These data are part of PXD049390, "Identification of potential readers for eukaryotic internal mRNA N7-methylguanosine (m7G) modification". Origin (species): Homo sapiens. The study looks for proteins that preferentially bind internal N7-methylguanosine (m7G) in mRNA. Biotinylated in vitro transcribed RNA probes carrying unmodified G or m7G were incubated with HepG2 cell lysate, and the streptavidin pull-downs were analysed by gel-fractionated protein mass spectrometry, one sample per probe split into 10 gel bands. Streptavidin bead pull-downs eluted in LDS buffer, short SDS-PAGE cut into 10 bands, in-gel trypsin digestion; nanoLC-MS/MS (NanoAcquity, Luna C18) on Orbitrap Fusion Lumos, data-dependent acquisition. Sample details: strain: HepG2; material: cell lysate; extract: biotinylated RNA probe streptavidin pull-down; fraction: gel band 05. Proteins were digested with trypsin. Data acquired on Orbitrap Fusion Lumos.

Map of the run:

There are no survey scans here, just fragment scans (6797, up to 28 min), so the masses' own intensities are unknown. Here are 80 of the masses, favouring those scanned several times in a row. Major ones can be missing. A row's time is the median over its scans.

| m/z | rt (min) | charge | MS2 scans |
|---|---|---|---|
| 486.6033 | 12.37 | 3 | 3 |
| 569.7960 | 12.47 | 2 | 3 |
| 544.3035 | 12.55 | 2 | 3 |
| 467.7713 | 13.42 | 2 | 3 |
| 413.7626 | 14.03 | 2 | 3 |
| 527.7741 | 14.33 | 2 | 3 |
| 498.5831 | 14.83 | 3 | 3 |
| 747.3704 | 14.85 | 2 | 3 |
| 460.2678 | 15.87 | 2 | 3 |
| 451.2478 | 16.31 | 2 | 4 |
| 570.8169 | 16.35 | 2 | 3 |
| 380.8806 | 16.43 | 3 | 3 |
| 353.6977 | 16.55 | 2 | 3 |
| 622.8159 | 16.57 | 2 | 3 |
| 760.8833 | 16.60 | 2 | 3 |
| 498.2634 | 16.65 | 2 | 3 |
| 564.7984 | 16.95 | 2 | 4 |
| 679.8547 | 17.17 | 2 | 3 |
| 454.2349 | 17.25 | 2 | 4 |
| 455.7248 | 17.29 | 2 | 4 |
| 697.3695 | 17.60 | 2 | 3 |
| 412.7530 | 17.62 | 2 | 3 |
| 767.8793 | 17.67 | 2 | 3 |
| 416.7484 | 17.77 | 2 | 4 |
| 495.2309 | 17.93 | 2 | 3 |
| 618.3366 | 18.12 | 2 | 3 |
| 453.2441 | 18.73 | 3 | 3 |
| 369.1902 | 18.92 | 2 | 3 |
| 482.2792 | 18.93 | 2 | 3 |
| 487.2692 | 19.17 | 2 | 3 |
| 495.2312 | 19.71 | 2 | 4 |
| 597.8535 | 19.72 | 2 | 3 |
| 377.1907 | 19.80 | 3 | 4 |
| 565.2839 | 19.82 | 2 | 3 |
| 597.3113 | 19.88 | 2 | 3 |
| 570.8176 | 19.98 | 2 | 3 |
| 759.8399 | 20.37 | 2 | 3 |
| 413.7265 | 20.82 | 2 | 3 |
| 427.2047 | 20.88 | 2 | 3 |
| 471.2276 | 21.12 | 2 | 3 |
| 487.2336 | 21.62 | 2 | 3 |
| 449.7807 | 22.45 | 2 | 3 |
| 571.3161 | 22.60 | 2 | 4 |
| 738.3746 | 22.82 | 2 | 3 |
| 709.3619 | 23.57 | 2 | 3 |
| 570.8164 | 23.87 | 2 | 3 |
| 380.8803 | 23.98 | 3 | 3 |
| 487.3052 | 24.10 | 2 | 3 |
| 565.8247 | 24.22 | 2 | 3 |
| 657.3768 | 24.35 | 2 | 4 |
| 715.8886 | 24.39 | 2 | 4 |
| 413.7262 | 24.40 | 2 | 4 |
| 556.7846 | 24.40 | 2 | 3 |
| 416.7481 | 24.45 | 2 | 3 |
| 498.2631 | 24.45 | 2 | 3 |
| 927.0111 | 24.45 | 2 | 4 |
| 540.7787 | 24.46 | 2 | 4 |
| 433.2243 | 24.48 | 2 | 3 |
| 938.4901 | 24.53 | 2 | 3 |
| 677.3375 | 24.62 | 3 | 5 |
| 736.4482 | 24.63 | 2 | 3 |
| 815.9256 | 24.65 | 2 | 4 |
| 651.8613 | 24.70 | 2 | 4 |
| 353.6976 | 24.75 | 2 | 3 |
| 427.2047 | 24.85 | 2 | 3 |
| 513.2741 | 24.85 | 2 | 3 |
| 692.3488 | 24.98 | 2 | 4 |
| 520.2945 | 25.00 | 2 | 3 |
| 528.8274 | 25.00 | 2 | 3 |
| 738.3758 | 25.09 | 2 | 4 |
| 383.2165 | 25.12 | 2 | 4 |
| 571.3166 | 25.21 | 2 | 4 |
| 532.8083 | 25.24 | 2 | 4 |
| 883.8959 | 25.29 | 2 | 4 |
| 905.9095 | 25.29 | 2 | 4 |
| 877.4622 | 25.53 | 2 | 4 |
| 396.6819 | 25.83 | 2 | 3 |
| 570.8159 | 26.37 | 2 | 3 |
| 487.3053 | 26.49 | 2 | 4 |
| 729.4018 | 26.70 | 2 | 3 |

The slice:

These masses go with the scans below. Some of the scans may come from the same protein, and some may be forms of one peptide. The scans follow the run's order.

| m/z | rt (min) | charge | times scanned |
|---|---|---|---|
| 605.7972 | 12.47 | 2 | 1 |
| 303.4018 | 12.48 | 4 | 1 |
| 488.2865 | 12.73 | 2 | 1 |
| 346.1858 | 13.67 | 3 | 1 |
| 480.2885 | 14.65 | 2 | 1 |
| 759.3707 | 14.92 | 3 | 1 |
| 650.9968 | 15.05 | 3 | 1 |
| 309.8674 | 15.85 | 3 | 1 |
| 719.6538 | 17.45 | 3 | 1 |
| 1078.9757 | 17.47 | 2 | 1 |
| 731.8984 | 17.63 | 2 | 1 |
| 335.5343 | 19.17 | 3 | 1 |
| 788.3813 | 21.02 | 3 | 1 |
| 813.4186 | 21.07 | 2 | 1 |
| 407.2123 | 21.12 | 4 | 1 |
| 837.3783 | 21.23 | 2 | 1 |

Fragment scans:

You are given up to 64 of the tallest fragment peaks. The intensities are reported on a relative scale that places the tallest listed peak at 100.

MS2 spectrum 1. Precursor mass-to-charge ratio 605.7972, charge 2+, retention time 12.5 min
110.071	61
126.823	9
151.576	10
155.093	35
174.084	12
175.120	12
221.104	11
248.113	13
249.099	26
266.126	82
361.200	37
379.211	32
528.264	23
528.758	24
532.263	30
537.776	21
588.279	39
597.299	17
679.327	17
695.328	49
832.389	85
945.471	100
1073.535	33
Best match: HQIHYHYGR
Certainty: confident, 99%
Runners-up: none in contention
Ions assigned:
- y7, 945.471
- y6, 832.389
- b2, 266.126
- imm H, 110.071
- y5, 695.328
- b3-H2O, 361.200
- y8, 1073.535
- b3, 379.211
- y4, 532.263
- b2-NH3, 249.099
- y8-NH3++, 528.758
- b5, 679.327
- b2-H2O, 248.113
- y1, 175.120

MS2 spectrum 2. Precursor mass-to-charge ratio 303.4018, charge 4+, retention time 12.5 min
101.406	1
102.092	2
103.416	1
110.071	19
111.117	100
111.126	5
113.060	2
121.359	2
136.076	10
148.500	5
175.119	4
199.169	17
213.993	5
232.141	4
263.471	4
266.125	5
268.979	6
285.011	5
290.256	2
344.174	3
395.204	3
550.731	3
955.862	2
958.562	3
Best match: HQIHYHYGR
Certainty: confident, 99%
Runners-up: none in contention
Ions assigned:
- imm H, 110.071
- imm Y, 136.076
- b2, 266.125
- y2, 232.141
- y1, 175.119
- y3, 395.204

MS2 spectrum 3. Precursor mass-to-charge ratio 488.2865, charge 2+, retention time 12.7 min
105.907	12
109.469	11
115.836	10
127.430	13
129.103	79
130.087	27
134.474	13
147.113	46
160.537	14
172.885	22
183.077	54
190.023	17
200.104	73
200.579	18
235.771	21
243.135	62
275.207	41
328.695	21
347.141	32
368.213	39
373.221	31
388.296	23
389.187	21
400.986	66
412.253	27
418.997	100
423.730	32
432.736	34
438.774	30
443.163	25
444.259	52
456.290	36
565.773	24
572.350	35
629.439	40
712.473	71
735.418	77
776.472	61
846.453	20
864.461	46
Best match: AQM[Oxidation]IQIKK
Certainty: confident, 99%
Runners-up: none in contention
Ions assigned:
- y1-H2O, 129.103
- b2, 200.104
- y6-CH4SO, 712.473
- y6, 776.472
- b2-NH3, 183.077
- y7-NH3++, 444.259
- y1, 147.113
- y2, 275.207
- y5, 629.439
- parent-CH4SO++, 456.290
- b3, 347.141
- y1-NH3, 130.087
- y3, 388.296
- QM[Oxidation]I internal, 389.187
Likely co-fragmented peptide: IEYAKPTR, charge 2, m/z 489.27; its peaks: b2 243.135, y3 373.221, y5 572.350, y6 735.418, y7 864.461

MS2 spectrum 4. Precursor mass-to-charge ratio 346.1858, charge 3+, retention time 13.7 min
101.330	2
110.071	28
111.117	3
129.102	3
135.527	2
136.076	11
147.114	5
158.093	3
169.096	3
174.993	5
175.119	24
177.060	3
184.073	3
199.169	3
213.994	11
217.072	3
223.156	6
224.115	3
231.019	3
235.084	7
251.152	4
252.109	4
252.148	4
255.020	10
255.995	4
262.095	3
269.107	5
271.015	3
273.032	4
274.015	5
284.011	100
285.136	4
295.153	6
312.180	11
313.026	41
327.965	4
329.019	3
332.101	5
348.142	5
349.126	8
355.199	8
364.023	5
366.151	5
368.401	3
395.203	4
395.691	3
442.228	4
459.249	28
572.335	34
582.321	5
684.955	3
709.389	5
Best match: VNNHLFHR
Certainty: confident, 99%
Runners-up: none in contention
Ions assigned:
- y4, 572.335
- imm H, 110.071
- y3, 459.249
- y1, 175.119
- y2, 312.180
- y5++, 355.199
- y2-NH3, 295.153
- NNH internal, 366.151
- y5, 709.389
- y3-NH3, 442.228
- y1-NH3, 158.093

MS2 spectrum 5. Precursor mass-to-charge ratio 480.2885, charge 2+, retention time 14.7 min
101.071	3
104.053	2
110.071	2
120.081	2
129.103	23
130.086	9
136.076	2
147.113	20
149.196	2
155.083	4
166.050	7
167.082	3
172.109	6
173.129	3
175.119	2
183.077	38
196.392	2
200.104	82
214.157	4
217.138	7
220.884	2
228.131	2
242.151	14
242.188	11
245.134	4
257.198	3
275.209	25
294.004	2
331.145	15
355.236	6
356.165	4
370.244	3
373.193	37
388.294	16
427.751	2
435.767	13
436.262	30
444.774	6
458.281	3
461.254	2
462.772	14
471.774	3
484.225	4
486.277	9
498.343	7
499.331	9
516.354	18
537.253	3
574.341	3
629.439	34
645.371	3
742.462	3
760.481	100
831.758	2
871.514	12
Relative to scan 3, this peptide measures about 16.00 Da lighter. The peaks in common include scan 3's b2, y1, y2, y3 and y5. Moved by the same mass: that scan's b3 to 331.145, y6 to 760.481.
Best match: AQMIQIKK
Certainty: confident, 99%
Runners-up: none in contention
Ions assigned:
- y6, 760.481
- b2, 200.104
- b2-NH3, 183.077
- QMI internal, 373.193
- y5, 629.439
- y7-NH3++, 436.262
- y2, 275.209
- y1-H2O, 129.103
- y1, 147.113
- y4, 516.354
- y3, 388.294
- b3, 331.145
- IQ internal, 242.151
- y7-NH3, 871.514
- IK internal, 242.188
- y1-NH3, 130.086
- y4-NH3, 499.331
- MIQI internal, 486.277
- MI-CO internal, 217.138
- y4-H2O, 498.343
- y7++, 444.774
- a2, 172.109
- IQI internal, 355.236
- MI internal, 245.134
- IQ-CO internal, 214.157
- imm Q, 101.071
- parent-NH3++, 471.774
- y2-H2O, 257.198
- QIK internal, 370.244
- imm M, 104.053

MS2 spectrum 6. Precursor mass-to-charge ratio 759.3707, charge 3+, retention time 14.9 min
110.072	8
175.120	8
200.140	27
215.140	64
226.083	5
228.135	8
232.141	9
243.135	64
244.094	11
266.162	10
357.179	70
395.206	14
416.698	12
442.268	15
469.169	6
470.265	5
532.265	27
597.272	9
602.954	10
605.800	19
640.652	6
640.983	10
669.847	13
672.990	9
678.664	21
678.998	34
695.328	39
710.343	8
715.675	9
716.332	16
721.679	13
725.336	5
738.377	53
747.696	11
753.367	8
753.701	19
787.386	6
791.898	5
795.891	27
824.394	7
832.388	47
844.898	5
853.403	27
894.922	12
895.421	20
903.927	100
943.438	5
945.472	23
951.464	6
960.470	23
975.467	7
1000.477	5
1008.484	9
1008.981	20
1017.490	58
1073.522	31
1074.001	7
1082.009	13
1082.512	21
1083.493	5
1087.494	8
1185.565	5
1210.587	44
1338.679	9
Against scan 1, this peptide measures about 1065.51 Da heavier. The peaks in common include scan 1's y1, y4, y5, y6, y7 and y8.
Best match: LENITDDHKHQIHYHYGR
Certainty: confident, 99%
Runners-up: none in contention
Ions assigned:
- y14++, 903.927
- b3, 357.179
- b2, 243.135
- a2, 215.140
- y16++, 1017.490
- y11++, 738.377
- y6, 832.388
- y9, 1210.587
- y5, 695.328
- y16+++ iso1, 678.998
- y8, 1073.522
- y13++, 853.403
- y12++, 795.891
- y4, 532.265
- NI-CO internal, 200.140
- y15++, 960.470
- y7, 945.472
- y17++ iso1, 1082.512
- y16+++, 678.664
- y16-NH3++, 1008.981
- y14-NH3++, 895.421
- parent-NH3+++, 753.701
- y9++, 605.800
- a4, 442.268
- y3, 395.206
- y17+++, 721.679
- y17++, 1082.009
- y10++, 669.847
- y6++, 416.698
- y14-H2O++, 894.922
- EN internal, 244.094
- y15+++ iso1, 640.983
- HK internal, 266.162
- y2, 232.141
- y10, 1338.679
- y16-H2O++, 1008.484
- y1, 175.120
- NI internal, 228.135
- imm H, 110.072
- parent-H2O+++, 753.367
- y15-H2O++, 951.464
- TDDH internal, 469.169
- y15+++, 640.652
- b4, 470.265
- y13-NH3++, 844.898
- EN-H2O internal, 226.083
- b10-H2O, 1185.565

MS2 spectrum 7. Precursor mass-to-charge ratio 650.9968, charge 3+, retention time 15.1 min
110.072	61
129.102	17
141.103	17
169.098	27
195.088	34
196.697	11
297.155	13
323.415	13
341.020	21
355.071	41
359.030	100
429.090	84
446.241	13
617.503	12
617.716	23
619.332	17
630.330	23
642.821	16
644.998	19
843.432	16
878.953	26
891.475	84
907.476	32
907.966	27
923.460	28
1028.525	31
Best match: HGAGAEISTVHPEQYAKR
Certainty: fairly confident, 90%
Runners-up: none in contention
Ions assigned:
- y7, 891.475
- imm H, 110.072
- b2, 195.088
- y17++, 907.476
- y8, 1028.525
- b10, 923.460
- y16++, 878.953
- parent-H2O+++, 644.998
- y15++, 843.432
- y7++, 446.241

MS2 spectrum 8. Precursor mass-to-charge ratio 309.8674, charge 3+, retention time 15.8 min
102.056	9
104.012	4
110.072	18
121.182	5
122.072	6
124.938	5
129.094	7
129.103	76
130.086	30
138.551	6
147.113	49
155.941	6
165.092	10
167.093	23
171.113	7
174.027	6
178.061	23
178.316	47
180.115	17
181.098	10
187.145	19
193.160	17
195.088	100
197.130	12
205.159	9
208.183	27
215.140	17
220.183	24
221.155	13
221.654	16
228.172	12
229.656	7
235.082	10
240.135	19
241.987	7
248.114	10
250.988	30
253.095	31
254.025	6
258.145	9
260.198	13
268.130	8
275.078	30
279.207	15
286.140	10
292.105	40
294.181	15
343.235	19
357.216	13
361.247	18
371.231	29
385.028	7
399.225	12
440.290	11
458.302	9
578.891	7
Best match: VKELPTLK
Certainty: confident, 99%
Runners-up: none in contention
Ions assigned:
- y1-H2O, 129.103
- y1, 147.113
- y1-NH3, 130.086
- y3-H2O, 343.235
- y3, 361.247
- y2, 260.198
- b3, 357.216
- b2, 228.172
- y4-H2O, 440.290
- imm E, 102.056
- y4, 458.302
- y4++, 229.656

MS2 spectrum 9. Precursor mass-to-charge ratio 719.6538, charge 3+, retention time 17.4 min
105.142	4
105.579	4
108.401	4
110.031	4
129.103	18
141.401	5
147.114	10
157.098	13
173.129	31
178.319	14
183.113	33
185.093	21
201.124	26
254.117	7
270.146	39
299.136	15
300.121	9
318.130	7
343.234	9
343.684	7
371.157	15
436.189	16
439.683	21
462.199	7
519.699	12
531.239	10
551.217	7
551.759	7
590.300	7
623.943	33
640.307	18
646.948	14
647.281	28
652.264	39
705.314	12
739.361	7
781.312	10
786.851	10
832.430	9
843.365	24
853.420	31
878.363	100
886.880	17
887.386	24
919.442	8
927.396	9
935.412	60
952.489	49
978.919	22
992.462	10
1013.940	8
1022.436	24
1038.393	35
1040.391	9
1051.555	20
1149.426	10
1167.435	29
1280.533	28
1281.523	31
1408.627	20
Best match: LSSPSNYKLEC[Carbamidomethyl]PETDC[Carbamidomethyl]EK
Certainty: confident, 99%
Runners-up: none in contention
Ions assigned:
- y7, 878.363
- y15++, 935.412
- y5, 652.264
- b3-H2O, 270.146
- y8, 1038.393
- y15+++, 623.943
- b2-H2O, 183.113
- a2, 173.129
- y9, 1167.435
- y10, 1280.533
- b2, 201.124
- y17++, 1022.436
- y13++, 843.365
- y14++ iso1, 887.386
- y16++, 978.919
- SP internal, 185.093
- y7++, 439.683
- y11, 1408.627
- b11++, 640.307
- y1-H2O, 129.103
- y14++, 886.880
- y3, 436.189
- PSN internal, 299.136
- SP-CO internal, 157.098
- y8++, 519.699
- y1, 147.114
- y6, 781.312
- y9-H2O, 1149.426
- y17-NH3++, 1013.940
- PSNYK internal, 590.300
- y4, 551.217
- PSNY internal, 462.199

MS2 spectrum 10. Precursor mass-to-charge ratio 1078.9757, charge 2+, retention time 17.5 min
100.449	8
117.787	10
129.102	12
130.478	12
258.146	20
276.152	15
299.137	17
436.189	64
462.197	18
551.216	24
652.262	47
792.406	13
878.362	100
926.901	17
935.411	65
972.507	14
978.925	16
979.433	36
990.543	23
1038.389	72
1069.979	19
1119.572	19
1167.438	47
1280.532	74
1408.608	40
Same neutral mass as scan 9, in a different charge state and at about the same time. Recurring here: that scan's y5, y7, y8, y9, y10, y11, y15++ and y16++.
Best match: LSSPSNYKLEC[Carbamidomethyl]PETDC[Carbamidomethyl]EK
Certainty: confident, 99%
Runners-up: none in contention
Ions assigned:
- y7, 878.362
- y10, 1280.532
- y8, 1038.389
- y15++, 935.411
- y3, 436.189
- y5, 652.262
- y9, 1167.438
- y11, 1408.608
- y16++ iso1, 979.433
- y4, 551.216
- b9, 990.543
- y2-H2O, 258.146
- parent-H2O++, 1069.979
- b10, 1119.572
- y15-NH3++, 926.901
- PSN internal, 299.137
- y16++, 978.925
- y2, 276.152
- b9-H2O, 972.507
- y1-H2O, 129.102

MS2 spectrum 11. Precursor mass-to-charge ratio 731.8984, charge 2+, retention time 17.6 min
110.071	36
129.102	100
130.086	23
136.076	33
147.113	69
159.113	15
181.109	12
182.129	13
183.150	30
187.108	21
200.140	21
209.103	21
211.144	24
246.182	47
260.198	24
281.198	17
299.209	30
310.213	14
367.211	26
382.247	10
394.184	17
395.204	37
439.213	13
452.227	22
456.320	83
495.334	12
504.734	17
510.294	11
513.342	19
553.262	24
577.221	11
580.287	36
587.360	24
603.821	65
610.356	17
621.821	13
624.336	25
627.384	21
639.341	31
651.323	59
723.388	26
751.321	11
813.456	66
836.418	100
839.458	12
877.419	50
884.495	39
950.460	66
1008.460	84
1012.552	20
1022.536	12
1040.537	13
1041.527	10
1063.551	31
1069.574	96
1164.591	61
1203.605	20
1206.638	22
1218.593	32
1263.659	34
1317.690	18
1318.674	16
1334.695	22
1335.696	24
Best match: KAVTLNPDNSYIK
Certainty: confident, 99%
Runners-up: none in contention
Ions assigned:
- y7, 836.418
- y1-H2O, 129.102
- y1, 147.113
- y8, 950.460
- y10, 1164.591
- y11, 1263.659
- imm Y, 136.076
- y9, 1063.551
- b3, 299.209
- parent-NH3++, 723.388
- y5, 624.336
- y12 iso1, 1335.696
- y2, 260.198
- y1-NH3, 130.086
- y12, 1334.695
- b2, 200.140
- b6, 627.384
- b11, 1203.605
- a10, 1012.552
- b5, 513.342
- b3-H2O, 281.198
- b6-NH3, 610.356
- b10, 1040.537
- b2-H2O, 182.129
- b8, 839.458
- b5-H2O, 495.334
- b10-H2O, 1022.536
- y4, 510.294
- b4-H2O, 382.247

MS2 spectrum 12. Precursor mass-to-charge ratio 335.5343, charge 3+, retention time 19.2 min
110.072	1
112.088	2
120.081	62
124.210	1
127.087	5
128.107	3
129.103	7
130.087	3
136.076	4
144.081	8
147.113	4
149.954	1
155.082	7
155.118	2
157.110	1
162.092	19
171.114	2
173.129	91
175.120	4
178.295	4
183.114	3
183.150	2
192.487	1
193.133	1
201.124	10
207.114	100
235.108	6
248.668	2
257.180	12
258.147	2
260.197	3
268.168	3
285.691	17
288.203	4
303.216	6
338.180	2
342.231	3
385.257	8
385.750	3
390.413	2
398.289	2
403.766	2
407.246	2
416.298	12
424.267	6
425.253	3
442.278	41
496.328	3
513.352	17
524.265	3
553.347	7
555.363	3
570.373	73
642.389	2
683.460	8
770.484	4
Best match: SFSLGPLRK
Certainty: confident, 99%
Runners-up: none in contention
Ions assigned:
- a2, 207.114
- SL-CO internal, 173.129
- y5, 570.373
- imm F, 120.081
- y4, 513.352
- y5++, 285.691
- y4++, 257.180
- y3, 416.298
- SL internal, 201.124
- y6, 683.460
- GP internal, 155.082
- y1-H2O, 129.103
- y5-NH3, 553.347
- b2, 235.108
- y2, 303.216
- GPLR internal, 424.267
- GP-CO internal, 127.087
- y7, 770.484
- y1, 147.113
- y7++, 385.750
- y1-NH3, 130.087
- y6++, 342.231
- LGP internal, 268.168
- SL-H2O internal, 183.114
- y4-NH3, 496.328
- SLG internal, 258.147
- imm R-NH3, 112.088
- y3-H2O, 398.289
- y4-NH3++, 248.668
- LG internal, 171.114

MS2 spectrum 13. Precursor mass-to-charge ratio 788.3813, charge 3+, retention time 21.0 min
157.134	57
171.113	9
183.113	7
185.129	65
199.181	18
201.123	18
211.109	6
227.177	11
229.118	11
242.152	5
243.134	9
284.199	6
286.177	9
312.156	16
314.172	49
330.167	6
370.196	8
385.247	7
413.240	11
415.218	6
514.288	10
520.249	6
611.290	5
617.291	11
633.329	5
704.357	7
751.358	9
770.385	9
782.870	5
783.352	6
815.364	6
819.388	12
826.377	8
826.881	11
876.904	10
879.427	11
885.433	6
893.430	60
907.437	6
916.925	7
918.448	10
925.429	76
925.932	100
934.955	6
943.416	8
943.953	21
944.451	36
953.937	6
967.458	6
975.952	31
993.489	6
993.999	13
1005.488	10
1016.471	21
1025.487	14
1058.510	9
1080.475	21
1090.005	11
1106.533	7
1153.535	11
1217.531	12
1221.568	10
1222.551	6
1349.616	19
Best match: ALEVTPTSSFLHHQM[Oxidation]GLC[Carbamidomethyl]YR
Certainty: confident, 99%
Runners-up: none in contention
Ions assigned:
- y15++ iso1, 925.932
- y15++, 925.429
- b2, 185.129
- y15-CH4SO++, 893.430
- a2, 157.134
- b3, 314.172
- y16-CH4SO++ iso1, 944.451
- y16++, 975.952
- y8, 1080.475
- y16-CH4SO++, 943.953
- y8-CH4SO, 1016.471
- VT internal, 201.123
- EVT-H2O internal, 312.156
- y17++, 1025.487
- y17-CH4SO++ iso1, 993.999
- y9, 1217.531
- y9-CH4SO, 1153.535
- b4, 413.240
- y18++, 1090.005
- y13++ iso1, 826.881
- EV internal, 229.118
- y14++, 876.904
- b5, 514.288
- LE internal, 243.134
- a3, 286.177
- y6-CH4SO, 751.358
- GL internal, 171.113
- y7, 943.416
- y13++, 826.377
- a4, 385.247
- y15-NH3++, 916.925
- VT-H2O internal, 183.113
- EVT internal, 330.167
- y17-CH4SO++, 993.489
- EV-H2O internal, 211.109
- y12++, 782.870
- b12-H2O++, 633.329

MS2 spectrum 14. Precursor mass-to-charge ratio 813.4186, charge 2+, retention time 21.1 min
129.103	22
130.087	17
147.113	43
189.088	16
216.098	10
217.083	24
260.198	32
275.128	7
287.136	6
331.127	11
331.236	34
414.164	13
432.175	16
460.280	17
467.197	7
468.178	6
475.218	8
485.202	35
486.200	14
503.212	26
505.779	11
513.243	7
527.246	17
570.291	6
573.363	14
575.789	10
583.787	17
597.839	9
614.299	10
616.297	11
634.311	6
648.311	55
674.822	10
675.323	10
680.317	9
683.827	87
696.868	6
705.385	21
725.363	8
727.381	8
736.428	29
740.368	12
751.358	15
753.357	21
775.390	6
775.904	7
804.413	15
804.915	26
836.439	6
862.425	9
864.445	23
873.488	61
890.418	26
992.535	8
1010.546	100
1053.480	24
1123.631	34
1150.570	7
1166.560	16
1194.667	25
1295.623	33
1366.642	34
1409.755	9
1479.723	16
Best match: SENTAIHHYLEALK
Certainty: confident, 99%
Runners-up: none in contention
Ions assigned:
- y8, 1010.546
- b12++, 683.827
- y7, 873.488
- b11++, 648.311
- y1, 147.113
- b5-H2O, 485.202
- b12, 1366.642
- y3, 331.236
- y9, 1123.631
- y2, 260.198
- y6, 736.428
- parent-NH3++, 804.915
- b5, 503.212
- b8, 890.418
- y10, 1194.667
- b2, 217.083
- b9, 1053.480
- y1-H2O, 129.103
- y12++, 705.385
- b7, 753.357
- y4, 460.280
- y1-NH3, 130.087
- b10++, 583.787
- b9++, 527.246
- b4, 432.175
- b10, 1166.560
- a2, 189.088
- b13, 1479.723
- parent-H2O++, 804.413
- y5, 573.363
- b4-H2O, 414.164
- b13++, 740.368
- b3, 331.127
- b6, 616.297
- y8++, 505.779
- NT internal, 216.098
- b12-H2O++, 674.822
- b12-H2O++ iso1, 675.323
- a8, 862.425
- y12, 1409.755
- y10++, 597.839
- a7, 725.363
- a5, 475.218
- y8-H2O, 992.535
- HH internal, 275.128
- NTA internal, 287.136
- y12-NH3++, 696.868

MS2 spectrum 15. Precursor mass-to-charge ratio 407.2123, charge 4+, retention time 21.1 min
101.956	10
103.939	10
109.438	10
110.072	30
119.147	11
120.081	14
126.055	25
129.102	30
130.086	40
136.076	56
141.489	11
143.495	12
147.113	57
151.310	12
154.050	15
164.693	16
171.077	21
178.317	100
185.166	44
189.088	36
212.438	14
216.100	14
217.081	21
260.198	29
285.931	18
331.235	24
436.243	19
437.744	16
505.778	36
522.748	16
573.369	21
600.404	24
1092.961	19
The same neutral mass as scan 14, at another charge and at about the same time. Shared peaks include that scan's b2, y1, y2, y3, y5 and y8++.
Best match: SENTAIHHYLEALK
Certainty: fairly confident, 90%
Runners-up: none in contention
Ions assigned:
- y1, 147.113
- imm Y, 136.076
- y1-NH3, 130.086
- a2, 189.088
- y8++, 505.778
- y1-H2O, 129.102
- imm H, 110.072
- y2, 260.198
- y3, 331.235
- y5, 573.369
- b2, 217.081
- NT internal, 216.100

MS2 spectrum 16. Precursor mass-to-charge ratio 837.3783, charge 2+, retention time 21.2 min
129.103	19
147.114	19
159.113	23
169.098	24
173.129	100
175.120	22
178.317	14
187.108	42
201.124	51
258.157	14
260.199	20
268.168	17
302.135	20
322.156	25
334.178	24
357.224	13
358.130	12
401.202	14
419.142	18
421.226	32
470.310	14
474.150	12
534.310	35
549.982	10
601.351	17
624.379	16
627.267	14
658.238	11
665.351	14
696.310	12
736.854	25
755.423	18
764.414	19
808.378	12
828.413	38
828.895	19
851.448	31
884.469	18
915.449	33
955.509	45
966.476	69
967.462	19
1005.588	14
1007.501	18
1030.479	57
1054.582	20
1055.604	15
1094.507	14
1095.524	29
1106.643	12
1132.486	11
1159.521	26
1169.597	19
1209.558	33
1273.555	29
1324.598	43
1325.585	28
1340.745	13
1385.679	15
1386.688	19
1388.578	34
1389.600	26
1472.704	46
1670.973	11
Best match: VSVDNEDSYMLVM[Oxidation]R
Certainty: confident, 99%
Runners-up: none in contention
Ions assigned:
- y8-CH4SO, 966.476
- y8, 1030.479
- y11-CH4SO, 1324.598
- b2, 187.108
- y6, 828.413
- y4, 534.310
- y11, 1388.578
- y7, 915.449
- y10-CH4SO, 1209.558
- y3, 421.226
- y7-CH4SO, 851.448
- y9-CH4SO, 1095.524
- y10, 1273.555
- y9, 1159.521
- y2, 322.156
- b2-H2O, 169.098
- a2, 159.113
- y1, 175.120
- SVD internal, 302.135
- y6-CH4SO, 764.414
- b3-H2O, 268.168
- y5-CH4SO, 601.351
- y4-CH4SO, 470.310
- y5, 665.351
- y2-CH4SO, 258.157
- b4, 401.202
- b6-NH3, 627.267
- y3-CH4SO, 357.224
- DNED internal, 474.150

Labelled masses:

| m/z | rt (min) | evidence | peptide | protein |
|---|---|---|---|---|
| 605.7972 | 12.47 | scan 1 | HQIHYHYGR | IFIT5 |
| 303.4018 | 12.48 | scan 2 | HQIHYHYGR | IFIT5 |
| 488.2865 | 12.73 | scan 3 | AQM[Oxidation]IQIKK | IFIT5 |
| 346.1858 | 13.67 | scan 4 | VNNHLFHR | PIP4K2C |
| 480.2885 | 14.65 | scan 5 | AQMIQIKK | IFIT5 |
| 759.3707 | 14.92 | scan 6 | LENITDDHKHQIHYHYGR | IFIT5 |
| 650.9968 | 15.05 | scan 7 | HGAGAEISTVHPEQYAKR | PIP4K2C |
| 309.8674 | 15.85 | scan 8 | VKELPTLK | PIP4K2C |
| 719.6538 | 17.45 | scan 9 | LSSPSNYKLEC[Carbamidomethyl]PETDC[Carbamidomethyl]EK | IFIT5 |
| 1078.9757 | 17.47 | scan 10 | LSSPSNYKLEC[Carbamidomethyl]PETDC[Carbamidomethyl]EK | IFIT5 |
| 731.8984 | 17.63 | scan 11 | KAVTLNPDNSYIK | IFIT5 |
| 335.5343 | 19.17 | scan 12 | SFSLGPLRK | IFIT5 |
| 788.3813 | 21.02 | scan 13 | ALEVTPTSSFLHHQM[Oxidation]GLC[Carbamidomethyl]YR | IFIT5 |
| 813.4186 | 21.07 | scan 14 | SENTAIHHYLEALK | IFIT5 |
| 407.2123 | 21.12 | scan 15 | SENTAIHHYLEALK | IFIT5 |
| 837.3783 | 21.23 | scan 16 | VSVDNEDSYMLVM[Oxidation]R | PIP4K2C |

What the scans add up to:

- Scans 1, 2, 3, 5, 6, 9, 10, 11, 12, 13, 14 and 15: 8 peptides of Interferon-induced protein with tetratricopeptide repeats 5 (IFIT5, Q13325). These scans cover residues 127-144, 198-218, 275-302, 367-384 and 392-405 of its 482 residues.
- Scans 4, 7, 8 and 16: 4 peptides of Phosphatidylinositol 5-phosphate 4-kinase type-2 gamma (PIP4K2C, Q8TBX8). These scans cover residues 84-91, 191-204, 234-241 and 394-411 of its 421 residues.